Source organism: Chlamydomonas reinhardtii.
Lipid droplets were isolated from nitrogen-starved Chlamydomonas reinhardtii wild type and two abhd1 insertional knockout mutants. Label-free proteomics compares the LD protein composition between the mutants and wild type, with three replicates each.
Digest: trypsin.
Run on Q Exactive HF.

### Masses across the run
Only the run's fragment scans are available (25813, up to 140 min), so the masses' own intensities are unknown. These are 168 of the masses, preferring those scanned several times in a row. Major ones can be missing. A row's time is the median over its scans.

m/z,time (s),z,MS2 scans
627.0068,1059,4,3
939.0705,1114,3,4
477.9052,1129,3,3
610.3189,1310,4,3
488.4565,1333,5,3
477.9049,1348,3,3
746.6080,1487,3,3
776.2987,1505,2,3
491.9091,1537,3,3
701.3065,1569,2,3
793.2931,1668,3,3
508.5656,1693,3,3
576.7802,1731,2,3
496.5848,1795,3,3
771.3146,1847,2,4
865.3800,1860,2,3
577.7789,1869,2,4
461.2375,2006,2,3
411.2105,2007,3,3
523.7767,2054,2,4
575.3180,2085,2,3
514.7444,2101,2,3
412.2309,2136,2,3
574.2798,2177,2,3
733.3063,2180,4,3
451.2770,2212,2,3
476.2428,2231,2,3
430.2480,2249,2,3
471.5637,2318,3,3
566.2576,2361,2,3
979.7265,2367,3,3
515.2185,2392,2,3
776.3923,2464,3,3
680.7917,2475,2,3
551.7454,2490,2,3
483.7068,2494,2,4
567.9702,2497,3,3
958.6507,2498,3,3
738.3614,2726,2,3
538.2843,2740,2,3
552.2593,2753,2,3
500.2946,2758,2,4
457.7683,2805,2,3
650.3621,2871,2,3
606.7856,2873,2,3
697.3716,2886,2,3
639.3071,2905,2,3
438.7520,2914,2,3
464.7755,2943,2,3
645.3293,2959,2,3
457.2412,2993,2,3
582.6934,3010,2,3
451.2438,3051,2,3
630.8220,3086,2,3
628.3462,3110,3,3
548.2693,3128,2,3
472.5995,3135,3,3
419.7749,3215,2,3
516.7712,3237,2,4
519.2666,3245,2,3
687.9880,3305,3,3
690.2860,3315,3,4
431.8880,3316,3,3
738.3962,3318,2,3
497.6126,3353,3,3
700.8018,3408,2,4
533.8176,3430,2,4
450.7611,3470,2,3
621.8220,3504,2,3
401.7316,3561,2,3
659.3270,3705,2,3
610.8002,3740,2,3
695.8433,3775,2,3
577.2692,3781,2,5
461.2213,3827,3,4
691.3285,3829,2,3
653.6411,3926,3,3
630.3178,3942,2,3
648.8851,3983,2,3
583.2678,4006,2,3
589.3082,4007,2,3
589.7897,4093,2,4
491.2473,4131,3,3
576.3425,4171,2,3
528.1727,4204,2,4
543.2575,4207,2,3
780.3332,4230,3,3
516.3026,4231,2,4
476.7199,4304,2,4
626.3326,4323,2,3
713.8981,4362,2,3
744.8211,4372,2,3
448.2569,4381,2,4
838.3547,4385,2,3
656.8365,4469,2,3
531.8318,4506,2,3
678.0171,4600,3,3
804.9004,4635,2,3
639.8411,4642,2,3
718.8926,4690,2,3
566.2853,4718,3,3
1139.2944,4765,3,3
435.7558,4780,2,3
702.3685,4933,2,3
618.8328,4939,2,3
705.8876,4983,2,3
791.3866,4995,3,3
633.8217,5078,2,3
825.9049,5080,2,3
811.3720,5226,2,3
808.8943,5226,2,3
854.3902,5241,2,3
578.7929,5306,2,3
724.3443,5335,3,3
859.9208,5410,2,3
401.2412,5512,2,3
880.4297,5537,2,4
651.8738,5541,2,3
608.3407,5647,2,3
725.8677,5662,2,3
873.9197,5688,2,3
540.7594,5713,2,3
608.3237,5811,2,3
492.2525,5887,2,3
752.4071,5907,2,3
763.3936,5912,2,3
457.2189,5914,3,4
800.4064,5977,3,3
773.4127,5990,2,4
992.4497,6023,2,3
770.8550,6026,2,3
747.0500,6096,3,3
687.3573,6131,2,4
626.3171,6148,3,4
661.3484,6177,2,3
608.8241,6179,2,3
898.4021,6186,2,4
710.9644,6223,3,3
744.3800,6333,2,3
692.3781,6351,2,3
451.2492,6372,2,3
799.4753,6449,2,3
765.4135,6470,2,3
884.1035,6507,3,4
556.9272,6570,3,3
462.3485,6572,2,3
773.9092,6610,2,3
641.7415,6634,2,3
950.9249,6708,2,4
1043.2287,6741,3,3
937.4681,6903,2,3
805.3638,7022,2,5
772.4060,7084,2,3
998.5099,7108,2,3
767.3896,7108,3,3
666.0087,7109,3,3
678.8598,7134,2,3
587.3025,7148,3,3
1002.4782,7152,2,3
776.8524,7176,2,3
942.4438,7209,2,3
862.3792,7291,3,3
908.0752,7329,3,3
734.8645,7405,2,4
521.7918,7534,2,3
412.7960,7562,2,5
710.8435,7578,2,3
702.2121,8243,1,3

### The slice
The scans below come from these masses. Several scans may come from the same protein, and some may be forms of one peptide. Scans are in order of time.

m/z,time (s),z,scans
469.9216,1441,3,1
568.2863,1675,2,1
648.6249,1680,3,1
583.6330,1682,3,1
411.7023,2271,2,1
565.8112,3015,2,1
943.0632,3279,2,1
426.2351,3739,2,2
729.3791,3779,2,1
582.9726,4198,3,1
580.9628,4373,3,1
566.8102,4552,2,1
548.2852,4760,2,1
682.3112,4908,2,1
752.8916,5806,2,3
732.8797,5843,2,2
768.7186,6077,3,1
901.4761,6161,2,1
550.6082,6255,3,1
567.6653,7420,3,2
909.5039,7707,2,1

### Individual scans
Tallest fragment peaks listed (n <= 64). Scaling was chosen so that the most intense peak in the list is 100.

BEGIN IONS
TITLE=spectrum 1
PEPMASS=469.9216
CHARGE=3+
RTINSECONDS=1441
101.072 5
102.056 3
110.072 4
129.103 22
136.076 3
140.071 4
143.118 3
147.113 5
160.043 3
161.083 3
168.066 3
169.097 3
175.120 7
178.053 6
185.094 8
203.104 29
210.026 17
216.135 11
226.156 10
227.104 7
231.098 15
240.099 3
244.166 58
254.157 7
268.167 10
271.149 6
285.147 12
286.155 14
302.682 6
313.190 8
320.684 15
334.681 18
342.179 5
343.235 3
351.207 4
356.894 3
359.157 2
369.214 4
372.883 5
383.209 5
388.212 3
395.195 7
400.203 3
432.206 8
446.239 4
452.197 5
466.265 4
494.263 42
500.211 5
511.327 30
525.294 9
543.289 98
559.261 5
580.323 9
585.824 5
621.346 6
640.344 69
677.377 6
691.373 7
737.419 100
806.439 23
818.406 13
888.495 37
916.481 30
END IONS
Peak annotations: 101.072 = imm(Q), 102.056 = imm(E), 129.103 = y1-18, 147.113 = y1, 203.104 = a2, 226.156 = y2-18, 231.098 = b2, 244.166 = y2, 268.167 = int. PAV, 313.190 = int. PSK, 320.684 = y6^2, 343.235 = y3, 359.157 = b3, 369.214 = y7^2, 395.195 = int. PEPA, 494.263 = int. PEPAV, 511.327 = y5, 580.323 = y11-18^2, 737.419 = y7
Possible peptides:
  TEQPSKPEPAVPK 99%
Protein: adenylate kinase (CHLRE_01g029750v5, A0A2K3E6L7)

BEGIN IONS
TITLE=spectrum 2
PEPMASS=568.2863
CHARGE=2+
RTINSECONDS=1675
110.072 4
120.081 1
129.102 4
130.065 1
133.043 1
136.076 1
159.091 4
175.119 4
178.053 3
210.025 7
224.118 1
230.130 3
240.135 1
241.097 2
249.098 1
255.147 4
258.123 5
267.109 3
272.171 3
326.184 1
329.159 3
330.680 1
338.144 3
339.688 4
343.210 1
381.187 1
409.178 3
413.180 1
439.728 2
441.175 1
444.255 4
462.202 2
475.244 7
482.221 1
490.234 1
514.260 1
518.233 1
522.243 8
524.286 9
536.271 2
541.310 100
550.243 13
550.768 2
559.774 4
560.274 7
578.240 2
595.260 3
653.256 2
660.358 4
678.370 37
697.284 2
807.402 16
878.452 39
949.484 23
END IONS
Peak annotations: 110.072 = imm(H), 159.091 = imm(W), 175.119 = y1, 230.130 = a2, 249.098 = int. EH-18, 255.147 = y2-17, 258.123 = b2, 267.109 = int. EH, 272.171 = y2, 326.184 = y3-17, 329.159 = b3, 330.680 = y6-18^2, 338.144 = int. AEH, 339.688 = y6^2, 343.210 = y3, 439.728 = y8^2, 444.255 = y4, 475.244 = y9^2, 524.286 = y5-17, 541.310 = y5, 559.774 = parent-17^2, 595.260 = b5, 660.358 = y6-18, 678.370 = y6, 807.402 = y7, 878.452 = y8, 949.484 = y9
Possible peptides:
  WAAEHPTAPR 99%
Protein: Cytochrome c oxidase subunit (COX90, Q8LK22)

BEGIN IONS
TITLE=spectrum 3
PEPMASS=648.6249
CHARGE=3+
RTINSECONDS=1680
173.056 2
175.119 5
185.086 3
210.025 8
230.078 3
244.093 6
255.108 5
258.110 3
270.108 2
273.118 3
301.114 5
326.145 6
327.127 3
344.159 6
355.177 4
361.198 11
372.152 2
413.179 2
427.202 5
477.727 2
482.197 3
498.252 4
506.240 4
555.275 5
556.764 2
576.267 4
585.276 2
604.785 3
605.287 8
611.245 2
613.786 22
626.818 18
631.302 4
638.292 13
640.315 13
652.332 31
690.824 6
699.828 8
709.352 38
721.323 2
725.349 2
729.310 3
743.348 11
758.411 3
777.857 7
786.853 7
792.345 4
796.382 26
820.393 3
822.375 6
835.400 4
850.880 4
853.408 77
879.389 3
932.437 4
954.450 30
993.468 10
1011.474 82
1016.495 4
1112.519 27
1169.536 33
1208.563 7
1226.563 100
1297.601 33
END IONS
Peak annotations: 173.056 = int. GD, 175.119 = y1, 230.078 = int. GDG, 244.093 = b3, 273.118 = a4, 301.114 = b4, 355.177 = y6^2, 361.198 = y2, 372.152 = b5, 427.202 = y8^2, 477.727 = y9^2, 498.252 = y3, 506.240 = y10^2, 555.275 = y4, 556.764 = y11^2, 576.267 = y12-18^2, 585.276 = y12^2, 604.785 = y13-18^2, 613.786 = y13^2, 652.332 = y5, 690.824 = y15-18^2, 699.828 = y15^2, 709.352 = y6, 743.348 = y16^2, 777.857 = y17-18^2, 786.853 = y17^2, 792.345 = b20^2, 796.382 = y7, 822.375 = y18^2, 835.400 = y8-18, 850.880 = y19^2, 853.408 = y8, 954.450 = y9, 993.468 = y10-18, 1011.474 = y10, 1112.519 = y11, 1169.536 = y12, 1208.563 = y13-18, 1226.563 = y13, 1297.601 = y14
Possible peptides:
  AGDGASSTAGGTGTGSGPGHWR 99%
Protein: Uncharacterized protein (CHLRE_07g325756v5, A0A2K3DJI2)

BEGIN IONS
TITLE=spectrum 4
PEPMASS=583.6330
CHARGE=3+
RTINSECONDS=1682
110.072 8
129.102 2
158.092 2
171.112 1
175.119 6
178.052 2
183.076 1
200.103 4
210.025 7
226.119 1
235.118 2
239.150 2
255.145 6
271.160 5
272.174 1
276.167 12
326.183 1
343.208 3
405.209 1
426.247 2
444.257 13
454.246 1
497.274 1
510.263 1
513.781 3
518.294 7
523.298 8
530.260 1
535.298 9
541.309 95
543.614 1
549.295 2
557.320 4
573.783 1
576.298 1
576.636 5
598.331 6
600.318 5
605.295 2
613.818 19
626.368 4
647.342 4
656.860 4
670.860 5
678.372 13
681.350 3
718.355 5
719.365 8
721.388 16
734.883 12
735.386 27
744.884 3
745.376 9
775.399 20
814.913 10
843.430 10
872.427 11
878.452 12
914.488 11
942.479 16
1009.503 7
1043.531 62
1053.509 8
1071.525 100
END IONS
Compared with scan 2, the neutral mass is about 613.32 Da heavier. The peaks in common include that scan's y1, y2, y3, y4, y5, y6 and y8. Moved by the same mass: scan 2's b3 to 942.479 (b8 here).
Peak annotations: 110.072 = imm(H), 158.092 = y1-17, 175.119 = y1, 183.076 = b2-17, 200.103 = b2, 235.118 = int. HP, 255.145 = y2-17, 271.160 = y5^2, 272.174 = y2, 326.183 = y3-17, 343.208 = y3, 426.247 = y4-18, 444.257 = y4, 523.298 = y5-18, 541.309 = y5, 598.331 = b5, 678.372 = y6, 775.399 = y13^2, 878.452 = y8, 914.488 = a8, 942.479 = b8, 1043.531 = a9, 1053.509 = b9-18, 1071.525 = b9
Possible peptides:
  AQIERW(ox)AAEHPTAPR 70%
Protein: Cytochrome c oxidase subunit (COX90, Q8LK22), if the peptide is right

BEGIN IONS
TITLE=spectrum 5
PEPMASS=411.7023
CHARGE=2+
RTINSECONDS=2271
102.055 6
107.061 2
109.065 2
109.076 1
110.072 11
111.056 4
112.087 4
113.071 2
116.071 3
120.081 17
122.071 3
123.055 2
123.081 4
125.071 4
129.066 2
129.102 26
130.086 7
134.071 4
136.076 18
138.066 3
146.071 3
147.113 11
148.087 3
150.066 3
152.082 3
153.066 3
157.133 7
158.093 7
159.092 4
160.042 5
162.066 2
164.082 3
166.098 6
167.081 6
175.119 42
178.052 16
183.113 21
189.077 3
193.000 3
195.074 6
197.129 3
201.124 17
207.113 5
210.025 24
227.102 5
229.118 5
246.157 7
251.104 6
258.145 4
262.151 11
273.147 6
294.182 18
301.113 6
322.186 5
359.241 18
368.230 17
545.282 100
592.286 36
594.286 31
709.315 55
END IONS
Peak annotations: 120.081 = imm(F), 129.102 = y1-18, 130.086 = y1-17, 147.113 = y1, 201.124 = a2, 229.118 = b2, 294.182 = y2, 301.113 = int. DAN, 594.286 = y5, 709.315 = y6
Possible peptides:
  LDANDFK 90%
Protein: EF-hand domain-containing protein (CHLRE_17g704600v5, A8IPT6)

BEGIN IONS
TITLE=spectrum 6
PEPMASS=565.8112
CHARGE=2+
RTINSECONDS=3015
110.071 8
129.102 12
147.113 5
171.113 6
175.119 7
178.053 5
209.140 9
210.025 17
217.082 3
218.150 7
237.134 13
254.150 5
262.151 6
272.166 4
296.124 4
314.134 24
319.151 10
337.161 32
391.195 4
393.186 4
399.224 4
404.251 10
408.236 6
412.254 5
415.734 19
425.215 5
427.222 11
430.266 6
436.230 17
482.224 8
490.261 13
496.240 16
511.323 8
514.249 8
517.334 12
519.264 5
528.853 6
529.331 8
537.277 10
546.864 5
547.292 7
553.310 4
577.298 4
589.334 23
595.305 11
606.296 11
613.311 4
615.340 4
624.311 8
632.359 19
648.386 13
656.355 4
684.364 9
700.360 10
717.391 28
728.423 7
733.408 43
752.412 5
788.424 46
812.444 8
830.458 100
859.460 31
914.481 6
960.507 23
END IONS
Peak annotations: 171.113 = b2, 175.119 = y1, 254.150 = b3-18, 262.151 = y2, 272.166 = b3, 391.195 = y3, 490.261 = y4, 589.334 = y5, 700.360 = y6-17, 717.391 = y6, 788.424 = y7, 859.460 = y8, 960.507 = y9
Possible peptides:
  GLTAAQVVESR 99%
Protein: Cation-transporting P-type ATPase N-terminal domain-containing protein (CHLRE_06g263950v5, A0A2K3DMX7)

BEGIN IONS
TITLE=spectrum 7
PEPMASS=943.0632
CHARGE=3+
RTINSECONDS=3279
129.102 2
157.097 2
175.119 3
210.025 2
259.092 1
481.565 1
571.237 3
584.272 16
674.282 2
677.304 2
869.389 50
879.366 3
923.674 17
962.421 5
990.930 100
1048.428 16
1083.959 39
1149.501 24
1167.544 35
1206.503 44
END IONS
Peak annotations: 129.102 = a2, 157.097 = b2, 175.119 = y1, 259.092 = int. EE, 571.237 = int. PSAEAD, 584.272 = y10^2, 677.304 = y12^2, 869.389 = y16^2, 962.421 = y18^2, 990.930 = y19^2, 1083.959 = y21^2, 1167.544 = y10, 1206.503 = y24^2
Possible peptides:
  GVEEGGMADGGEPSAEADGVGESEYRDR selected as M+1 90%
Protein: Uncharacterized protein (CHLRE_07g325756v5, A0A2K3DJI2)

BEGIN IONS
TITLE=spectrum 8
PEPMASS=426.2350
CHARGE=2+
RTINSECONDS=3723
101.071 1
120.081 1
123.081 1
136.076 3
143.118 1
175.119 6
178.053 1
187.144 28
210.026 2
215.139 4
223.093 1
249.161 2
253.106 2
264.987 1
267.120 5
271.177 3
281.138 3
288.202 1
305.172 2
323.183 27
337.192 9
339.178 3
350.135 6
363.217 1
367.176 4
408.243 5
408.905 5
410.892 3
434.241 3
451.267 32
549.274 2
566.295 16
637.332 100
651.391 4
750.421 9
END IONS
Peak annotations: 136.076 = imm(Y), 175.119 = y1, 187.144 = a2, 215.139 = b2, 271.177 = y2-17, 288.202 = y2, 350.135 = int. ADY, 434.241 = y3-17, 451.267 = y3, 549.274 = y4-17, 566.295 = y4, 637.332 = y5, 750.421 = y6
Possible peptides:
  TLADYIR 99%
Protein: Uncharacterized protein (CHLRE_11g467640v5, A8JA22)

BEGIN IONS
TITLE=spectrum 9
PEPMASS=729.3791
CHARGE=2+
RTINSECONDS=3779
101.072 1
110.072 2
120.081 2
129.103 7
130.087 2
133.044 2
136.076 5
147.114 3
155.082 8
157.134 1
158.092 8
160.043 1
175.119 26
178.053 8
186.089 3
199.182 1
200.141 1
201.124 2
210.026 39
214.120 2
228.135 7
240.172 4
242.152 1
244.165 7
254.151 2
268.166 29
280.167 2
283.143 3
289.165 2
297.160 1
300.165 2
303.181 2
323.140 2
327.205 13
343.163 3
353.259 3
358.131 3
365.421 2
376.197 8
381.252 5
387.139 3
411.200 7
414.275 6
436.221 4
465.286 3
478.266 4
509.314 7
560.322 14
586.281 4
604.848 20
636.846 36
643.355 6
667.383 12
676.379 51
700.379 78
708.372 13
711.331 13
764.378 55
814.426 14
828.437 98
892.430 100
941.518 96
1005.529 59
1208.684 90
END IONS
Peak annotations: 101.072 = imm(Q), 158.092 = a2, 175.119 = y1, 186.089 = b2, 268.166 = int. PGL, 283.143 = b3, 289.165 = y2, 323.140 = b4-17, 376.197 = y3, 381.252 = int. PGLL, 436.221 = b5-17, 509.314 = int. PGLLQ, 560.322 = y5, 604.848 = y12-64^2, 636.846 = y12^2, 643.355 = y6-64, 676.379 = b7-18, 700.379 = y7-64, 764.378 = y7, 828.437 = y8-64, 892.430 = y8, 941.518 = y9-64, 1005.529 = y9, 1208.684 = y12-64
Possible peptides:
  NAPGLLQGM(ox)ALSNR 99%
Protein: AB hydrolase-1 domain-containing protein (CHLRE_16g673553v5, A0A2K3CVL0)

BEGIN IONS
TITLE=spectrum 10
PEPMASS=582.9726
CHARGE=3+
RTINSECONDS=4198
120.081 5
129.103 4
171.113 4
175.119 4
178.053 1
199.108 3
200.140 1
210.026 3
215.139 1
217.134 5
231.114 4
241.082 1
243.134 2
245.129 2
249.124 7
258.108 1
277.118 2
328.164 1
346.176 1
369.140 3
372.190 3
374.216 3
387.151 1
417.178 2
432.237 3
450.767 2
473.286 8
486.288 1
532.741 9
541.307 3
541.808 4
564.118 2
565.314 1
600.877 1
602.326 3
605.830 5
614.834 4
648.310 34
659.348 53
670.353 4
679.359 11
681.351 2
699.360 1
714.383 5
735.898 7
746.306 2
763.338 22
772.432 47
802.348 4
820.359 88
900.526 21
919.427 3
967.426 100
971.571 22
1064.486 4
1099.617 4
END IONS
Peak annotations: 120.081 = imm(F), 171.113 = int. IG, 175.119 = y1, 200.140 = int. AK, 215.139 = int. LE-28, 243.134 = int. LE, 249.124 = a2, 258.108 = int. EQ, 277.118 = b2, 369.140 = int. EEQ-18, 372.190 = b3-18, 374.216 = y3, 387.151 = int. EEQ, 450.767 = y8^2, 473.286 = y4, 486.288 = y9^2, 541.307 = y10-18^2, 541.808 = y10-17^2, 602.326 = y5, 605.830 = y11-18^2, 614.834 = y11^2, 659.348 = y6, 670.353 = y12-18^2, 679.359 = y12^2, 735.898 = y13^2, 772.432 = y7, 900.526 = y8, 971.571 = y9, 1099.617 = y10
Possible peptides:
  EFLEEQAKIGEVAQR 99%
Protein: Cytochrome c oxidase subunit (COX90, Q8LK22)
Probably mixed in: TPFGDSEAWR (2+, m/z 583.27): 199.108 = b2, 346.176 = b3, 432.237 = y3, 648.310 = y5, 763.338 = y6, 820.359 = y7, 967.426 = y8, 1064.486 = y9

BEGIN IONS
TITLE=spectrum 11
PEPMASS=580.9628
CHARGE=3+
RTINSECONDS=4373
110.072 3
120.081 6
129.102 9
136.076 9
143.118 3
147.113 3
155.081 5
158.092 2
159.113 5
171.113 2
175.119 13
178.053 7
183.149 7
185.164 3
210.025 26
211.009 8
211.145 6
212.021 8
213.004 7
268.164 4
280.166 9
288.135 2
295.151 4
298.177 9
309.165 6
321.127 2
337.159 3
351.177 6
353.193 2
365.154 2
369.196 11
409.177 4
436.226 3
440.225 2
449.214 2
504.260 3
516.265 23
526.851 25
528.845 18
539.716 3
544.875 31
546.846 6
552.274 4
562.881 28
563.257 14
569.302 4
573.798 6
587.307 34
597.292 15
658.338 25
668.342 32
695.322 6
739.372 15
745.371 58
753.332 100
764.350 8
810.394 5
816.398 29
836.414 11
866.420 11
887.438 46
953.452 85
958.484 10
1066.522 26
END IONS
Peak annotations: 110.072 = imm(H), 120.081 = imm(F), 158.092 = y1-17, 159.113 = a2, 175.119 = y1, 268.164 = int. PGI, 295.151 = y2-17, 369.196 = y3, 516.265 = y4, 587.307 = y5, 658.338 = y6, 745.371 = y7, 816.398 = y8, 836.414 = b11-18, 887.438 = y9, 958.484 = y10
Possible peptides:
  SVPGISGGGAAAASAAFGHR 90%
Protein: Uncharacterized protein (CHLRE_07g325756v5, A0A2K3DJI2)

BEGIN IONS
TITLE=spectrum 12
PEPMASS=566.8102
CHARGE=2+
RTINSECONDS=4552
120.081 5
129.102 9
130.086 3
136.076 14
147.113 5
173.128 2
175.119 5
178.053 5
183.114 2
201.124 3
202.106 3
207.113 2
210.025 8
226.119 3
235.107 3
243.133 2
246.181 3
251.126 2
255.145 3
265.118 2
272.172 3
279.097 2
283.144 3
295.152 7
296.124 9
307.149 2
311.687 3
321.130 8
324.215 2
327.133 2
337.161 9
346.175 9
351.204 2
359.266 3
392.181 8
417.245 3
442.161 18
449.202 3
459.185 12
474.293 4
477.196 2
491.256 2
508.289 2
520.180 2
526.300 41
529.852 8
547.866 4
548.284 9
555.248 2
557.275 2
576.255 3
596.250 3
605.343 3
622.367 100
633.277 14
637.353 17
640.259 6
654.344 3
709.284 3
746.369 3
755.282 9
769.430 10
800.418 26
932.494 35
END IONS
Peak annotations: 120.081 = imm(F), 136.076 = imm(Y), 173.128 = a2, 175.119 = y1, 183.114 = b2-18, 201.124 = b2, 255.145 = y2-17, 272.172 = y2, 311.687 = y6^2, 346.175 = b3-18, 351.204 = int. PGPV, 508.289 = y5-17, 605.343 = y6-17, 622.367 = y6, 769.430 = y7, 932.494 = y8
Possible peptides:
  VTYFPGPVPR 99%
Protein: Cytochrome P450 (CHLRE_17g731750v5, A0A2K3CR11)

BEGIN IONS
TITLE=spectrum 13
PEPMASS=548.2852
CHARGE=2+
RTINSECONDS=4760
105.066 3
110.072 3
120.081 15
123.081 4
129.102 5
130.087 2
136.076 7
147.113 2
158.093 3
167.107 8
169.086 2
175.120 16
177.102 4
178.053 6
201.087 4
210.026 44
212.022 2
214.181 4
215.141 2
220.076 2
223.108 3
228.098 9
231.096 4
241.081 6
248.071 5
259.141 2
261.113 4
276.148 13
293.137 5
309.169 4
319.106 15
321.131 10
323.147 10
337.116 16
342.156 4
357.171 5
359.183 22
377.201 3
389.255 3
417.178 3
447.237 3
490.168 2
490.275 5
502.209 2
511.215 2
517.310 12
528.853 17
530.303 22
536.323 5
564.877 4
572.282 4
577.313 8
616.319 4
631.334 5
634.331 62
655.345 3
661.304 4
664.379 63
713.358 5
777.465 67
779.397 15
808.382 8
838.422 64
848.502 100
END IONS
Peak annotations: 120.081 = imm(F), 158.093 = y1-17, 175.120 = y1, 220.076 = a2, 248.071 = b2, 259.141 = y2-17, 319.106 = b3, 389.255 = y3, 517.310 = y4, 664.379 = y5, 777.465 = y6, 848.502 = y7
Possible peptides:
  SC(cam)ALFQITR 99%
Protein: N-acetylglucosaminylphosphatidylinositol deacetylase (CHLRE_06g300100v5, A0A2K3DQW6)

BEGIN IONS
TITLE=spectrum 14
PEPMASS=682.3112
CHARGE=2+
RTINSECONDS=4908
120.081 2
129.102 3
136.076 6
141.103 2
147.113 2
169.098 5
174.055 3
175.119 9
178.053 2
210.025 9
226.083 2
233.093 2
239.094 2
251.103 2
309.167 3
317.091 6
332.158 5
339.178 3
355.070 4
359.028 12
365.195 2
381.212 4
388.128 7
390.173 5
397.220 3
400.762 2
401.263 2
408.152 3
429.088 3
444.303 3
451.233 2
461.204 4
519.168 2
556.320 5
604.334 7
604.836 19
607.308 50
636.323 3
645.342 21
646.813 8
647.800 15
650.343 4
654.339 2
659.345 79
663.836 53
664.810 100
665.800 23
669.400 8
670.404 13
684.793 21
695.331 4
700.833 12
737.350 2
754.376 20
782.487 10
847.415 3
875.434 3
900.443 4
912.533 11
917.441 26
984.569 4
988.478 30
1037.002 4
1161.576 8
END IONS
Peak annotations: 120.081 = imm(F), 129.102 = y1-18, 136.076 = imm(Y), 147.113 = y1, 251.103 = a2, 332.158 = int. PAY, 381.212 = y3, 461.204 = int. PEYA, 607.308 = y5, 737.350 = y6-17, 754.376 = y6, 917.441 = y7, 988.478 = y8
Possible peptides:
  YDPAYFPEYAK 99%
Protein: Uncharacterized protein (CHLRE_11g467640v5, A8JA22)

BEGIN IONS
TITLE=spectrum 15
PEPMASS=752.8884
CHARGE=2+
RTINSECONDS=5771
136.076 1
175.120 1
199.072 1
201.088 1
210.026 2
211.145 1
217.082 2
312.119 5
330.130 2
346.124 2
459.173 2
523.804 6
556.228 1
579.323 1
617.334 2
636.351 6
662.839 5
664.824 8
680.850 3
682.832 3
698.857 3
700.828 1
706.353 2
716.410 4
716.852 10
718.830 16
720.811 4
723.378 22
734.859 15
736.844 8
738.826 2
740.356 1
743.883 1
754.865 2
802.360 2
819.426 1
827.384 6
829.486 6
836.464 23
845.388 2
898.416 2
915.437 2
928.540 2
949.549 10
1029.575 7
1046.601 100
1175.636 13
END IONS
Peak annotations: 175.120 = y1, 199.072 = int. SE-18, 201.088 = b2, 211.145 = int. PL, 217.082 = int. SE, 312.119 = b3-18, 330.130 = b3, 346.124 = int. SEE, 459.173 = b4, 523.804 = y9^2, 556.228 = b5, 579.323 = y4, 636.351 = y5, 706.353 = y6-17, 723.378 = y6, 743.883 = parent-18^2, 836.464 = y7, 949.549 = y8, 1029.575 = y9-17, 1046.601 = y9, 1175.636 = y10
Possible peptides:
  (ac)-ASEEPLLSGFKER 99%
Protein: Nitroreductase domain-containing protein (CHLRE_10g457100v5, A0A2K3DBM0)

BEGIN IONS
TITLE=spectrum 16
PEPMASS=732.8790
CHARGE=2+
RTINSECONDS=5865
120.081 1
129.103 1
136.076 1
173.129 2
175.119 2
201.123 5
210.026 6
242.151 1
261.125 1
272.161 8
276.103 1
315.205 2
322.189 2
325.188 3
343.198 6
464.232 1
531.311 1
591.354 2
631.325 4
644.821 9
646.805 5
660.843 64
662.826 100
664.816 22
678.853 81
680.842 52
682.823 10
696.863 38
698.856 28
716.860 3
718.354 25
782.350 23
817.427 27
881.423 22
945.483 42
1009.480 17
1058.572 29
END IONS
Peak annotations: 120.081 = imm(F), 173.129 = a2, 175.119 = y1, 201.123 = b2, 272.161 = b3, 315.205 = a4, 322.189 = y2, 325.188 = b4-18, 343.198 = b4, 631.325 = y5-64, 718.354 = y6-64, 782.350 = y6, 817.427 = y7-64, 881.423 = y7, 945.483 = y8-64, 1009.480 = y8, 1058.572 = y9-64
Possible peptides:
  SLAALQVSPM(ox)EFR 99%
Protein: Uncharacterized protein (CHLRE_07g325756v5, A0A2K3DJI2)

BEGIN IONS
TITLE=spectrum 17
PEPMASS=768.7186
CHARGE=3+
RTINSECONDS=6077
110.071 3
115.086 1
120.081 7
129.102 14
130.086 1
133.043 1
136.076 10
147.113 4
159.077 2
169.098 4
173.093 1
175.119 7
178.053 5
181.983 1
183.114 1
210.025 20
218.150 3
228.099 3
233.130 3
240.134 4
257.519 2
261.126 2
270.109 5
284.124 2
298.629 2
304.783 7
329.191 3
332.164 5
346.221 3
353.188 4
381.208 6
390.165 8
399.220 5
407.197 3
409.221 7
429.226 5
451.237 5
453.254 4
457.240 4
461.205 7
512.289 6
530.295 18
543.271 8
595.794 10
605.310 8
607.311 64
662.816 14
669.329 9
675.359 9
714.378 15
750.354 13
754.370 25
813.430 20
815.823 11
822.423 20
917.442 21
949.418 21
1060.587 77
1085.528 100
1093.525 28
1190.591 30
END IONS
Relative to scan 14, the neutral mass is about 940.53 Da heavier. Shared peaks include scan 14's y1, y3, y5, y6 and y7.
Peak annotations: 120.081 = imm(F), 129.102 = y1-18, 130.086 = y1-17, 136.076 = imm(Y), 147.113 = y1, 169.098 = int. PA, 218.150 = y2, 240.134 = b2-18, 284.124 = int. DPA, 381.208 = y3, 390.165 = int. PEY, 461.205 = int. PEYA, 543.271 = y9^2, 607.311 = y5, 714.378 = b6, 754.370 = y6, 813.430 = b7, 917.442 = y7, 1085.528 = y9
Possible peptides:
  KEVEDLVKYDPAYFPEYAK 99%
Protein: Uncharacterized protein (CHLRE_11g467640v5, A8JA22)

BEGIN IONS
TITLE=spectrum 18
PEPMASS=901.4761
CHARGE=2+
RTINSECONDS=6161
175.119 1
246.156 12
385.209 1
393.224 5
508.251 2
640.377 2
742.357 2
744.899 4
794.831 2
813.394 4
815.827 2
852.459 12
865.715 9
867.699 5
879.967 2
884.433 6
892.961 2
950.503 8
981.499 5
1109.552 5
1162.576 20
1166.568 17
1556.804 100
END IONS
Peak annotations: 175.119 = y1, 246.156 = y2, 385.209 = b4, 508.251 = y4, 640.377 = b6, 744.899 = y13^2, 852.459 = b8, 892.961 = parent-17^2, 950.503 = y8, 981.499 = b9, 1162.576 = y10, 1556.804 = b14
Possible peptides:
  ALEAVRPDELVTFDAR 99%
Protein: N-acetylglucosaminylphosphatidylinositol deacetylase (CHLRE_06g300100v5, A0A2K3DQW6)

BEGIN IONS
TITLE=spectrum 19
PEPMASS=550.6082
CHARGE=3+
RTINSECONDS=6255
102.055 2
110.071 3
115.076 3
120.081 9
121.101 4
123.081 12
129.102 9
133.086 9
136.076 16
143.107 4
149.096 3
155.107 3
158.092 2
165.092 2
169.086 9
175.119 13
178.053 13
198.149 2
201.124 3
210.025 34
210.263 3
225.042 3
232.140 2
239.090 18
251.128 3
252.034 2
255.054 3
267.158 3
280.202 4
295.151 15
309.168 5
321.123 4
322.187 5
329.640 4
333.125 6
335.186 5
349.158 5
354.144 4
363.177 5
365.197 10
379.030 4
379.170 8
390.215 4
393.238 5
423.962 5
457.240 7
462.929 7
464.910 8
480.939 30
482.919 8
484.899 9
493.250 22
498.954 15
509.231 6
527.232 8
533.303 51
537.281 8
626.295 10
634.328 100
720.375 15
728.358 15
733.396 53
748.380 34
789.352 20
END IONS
Peak annotations: 120.081 = imm(F), 136.076 = imm(Y), 158.092 = y1-17, 175.119 = y1, 333.125 = b3, 390.215 = y3, 509.231 = b5-18, 527.232 = b5, 537.281 = y4, 626.295 = b6, 634.328 = y5, 748.380 = y6, 789.352 = b7
Possible peptides:
  M(ox)NAPPVYLNPFTNR 99%
Protein: Cytochrome c oxidase subunit (COX90, Q8LK22)

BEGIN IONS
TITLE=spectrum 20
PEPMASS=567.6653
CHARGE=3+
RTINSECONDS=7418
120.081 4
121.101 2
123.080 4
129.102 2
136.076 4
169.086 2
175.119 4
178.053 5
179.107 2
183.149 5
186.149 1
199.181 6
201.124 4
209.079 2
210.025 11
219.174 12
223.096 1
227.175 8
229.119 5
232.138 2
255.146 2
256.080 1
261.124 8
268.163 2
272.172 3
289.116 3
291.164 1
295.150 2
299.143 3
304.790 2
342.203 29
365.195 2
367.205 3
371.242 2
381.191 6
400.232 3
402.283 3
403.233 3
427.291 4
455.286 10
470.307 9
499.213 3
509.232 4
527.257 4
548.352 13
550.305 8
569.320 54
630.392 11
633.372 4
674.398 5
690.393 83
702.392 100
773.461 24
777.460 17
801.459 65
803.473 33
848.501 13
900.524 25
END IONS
Peak annotations: 120.081 = imm(F), 129.102 = a2, 136.076 = imm(Y), 175.119 = y1, 201.124 = int. EV-28, 229.119 = int. EV, 255.146 = y2-17, 268.163 = int. PLG, 272.172 = y2, 371.242 = y3, 470.307 = y4, 633.372 = y5, 674.398 = a6, 690.393 = y6, 702.392 = b6, 773.461 = a7, 801.459 = b7, 803.473 = y7, 900.524 = y8
Possible peptides:
  VGRIFEVPLGYVVPR 99%
Protein: Cytochrome c oxidase subunit (COX90, Q8LK22)

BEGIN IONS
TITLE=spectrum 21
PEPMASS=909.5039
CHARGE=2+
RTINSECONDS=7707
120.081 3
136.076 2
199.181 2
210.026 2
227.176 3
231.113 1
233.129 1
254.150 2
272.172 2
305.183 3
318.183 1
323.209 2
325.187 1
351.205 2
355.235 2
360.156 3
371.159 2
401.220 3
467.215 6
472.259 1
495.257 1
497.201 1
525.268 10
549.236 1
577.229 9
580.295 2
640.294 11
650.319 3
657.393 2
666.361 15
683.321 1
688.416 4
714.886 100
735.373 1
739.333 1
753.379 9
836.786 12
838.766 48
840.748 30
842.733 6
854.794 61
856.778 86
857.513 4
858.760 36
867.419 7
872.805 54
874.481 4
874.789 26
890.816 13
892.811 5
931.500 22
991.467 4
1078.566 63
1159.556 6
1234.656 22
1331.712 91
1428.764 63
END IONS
Peak annotations: 120.081 = imm(F), 136.076 = imm(Y), 199.181 = a2, 227.176 = b2, 254.150 = int. PGV, 272.172 = y2, 318.183 = int. AVF, 351.205 = int. PPGV, 401.220 = int. PGVF, 666.361 = y13^2, 688.416 = y6, 714.886 = y14^2, 874.481 = y8, 931.500 = y9, 1078.566 = y10, 1234.656 = y12, 1331.712 = y13, 1428.764 = y14
Possible peptides:
  IIYPPGVFGGEAVFVPR 99%
Protein: carotenoid 9,10-dioxygenase (CHLRE_03g149650v5, A8J2Q9)

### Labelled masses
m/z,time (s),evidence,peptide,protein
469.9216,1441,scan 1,TEQPSKPEPAVPK,adenylate kinase (A0A2K3E6L7)
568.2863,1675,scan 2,WAAEHPTAPR,COX90
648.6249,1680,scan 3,AGDGASSTAGGTGTGSGPGHWR,Uncharacterized protein (A0A2K3DJI2)
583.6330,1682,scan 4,AQIERW(ox)AAEHPTAPR (uncertain),"COX90, if the peptide is right"
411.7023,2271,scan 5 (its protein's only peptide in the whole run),LDANDFK,EF-hand domain-containing protein (A8IPT6) (rests on one peptide)
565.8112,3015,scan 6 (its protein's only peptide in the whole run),GLTAAQVVESR,Cation-transporting P-type ATPase N-terminal domain-containing protein (A0A2K3DMX7) (rests on one peptide)
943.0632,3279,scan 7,GVEEGGMADGGEPSAEADGVGESEYRDR selected as M+1,Uncharacterized protein (A0A2K3DJI2)
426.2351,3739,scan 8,TLADYIR,Uncharacterized protein (A8JA22)
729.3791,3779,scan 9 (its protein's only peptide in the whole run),NAPGLLQGM(ox)ALSNR,AB hydrolase-1 domain-containing protein (A0A2K3CVL0) (rests on one peptide)
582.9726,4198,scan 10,EFLEEQAKIGEVAQR,COX90
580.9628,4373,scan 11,SVPGISGGGAAAASAAFGHR,Uncharacterized protein (A0A2K3DJI2)
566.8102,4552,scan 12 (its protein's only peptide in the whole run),VTYFPGPVPR,Cytochrome P450 (A0A2K3CR11) (rests on one peptide)
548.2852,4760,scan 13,SC(cam)ALFQITR,N-acetylglucosaminylphosphatidylinositol deacetylase (A0A2K3DQW6)
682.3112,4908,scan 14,YDPAYFPEYAK,Uncharacterized protein (A8JA22)
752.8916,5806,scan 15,(ac)-ASEEPLLSGFKER,Nitroreductase domain-containing protein (A0A2K3DBM0)
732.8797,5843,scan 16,SLAALQVSPM(ox)EFR,Uncharacterized protein (A0A2K3DJI2)
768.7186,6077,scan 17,KEVEDLVKYDPAYFPEYAK,Uncharacterized protein (A8JA22)
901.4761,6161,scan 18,ALEAVRPDELVTFDAR,N-acetylglucosaminylphosphatidylinositol deacetylase (A0A2K3DQW6)
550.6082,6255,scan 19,M(ox)NAPPVYLNPFTNR,COX90
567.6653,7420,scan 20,VGRIFEVPLGYVVPR,COX90
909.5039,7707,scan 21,IIYPPGVFGGEAVFVPR,"carotenoid 9,10-dioxygenase (A8J2Q9)"

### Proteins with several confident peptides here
- Scans 2, 10, 19 and 20: 4 peptides of Cytochrome c oxidase subunit (COX90, Q8LK22). These scans cover residues 9-33 and 63-91 of its 105 residues. Scan 4 may belong here too.
- Scans 3, 7, 11 and 16: 4 peptides of Uncharacterized protein (CHLRE_07g325756v5, A0A2K3DJI2). These scans cover residues 469-496, 503-524, 890-902 and 1422-1441 of its 1643 residues.
- Scans 8, 14 and 17: 3 peptides of Uncharacterized protein (CHLRE_11g467640v5, A8JA22). These scans cover residues 5-11 and 98-116 of its 118 residues.
- Scans 13 and 18: 2 peptides of N-acetylglucosaminylphosphatidylinositol deacetylase (CHLRE_06g300100v5, A0A2K3DQW6). These scans cover residues 88-96 and 126-141 of its 299 residues.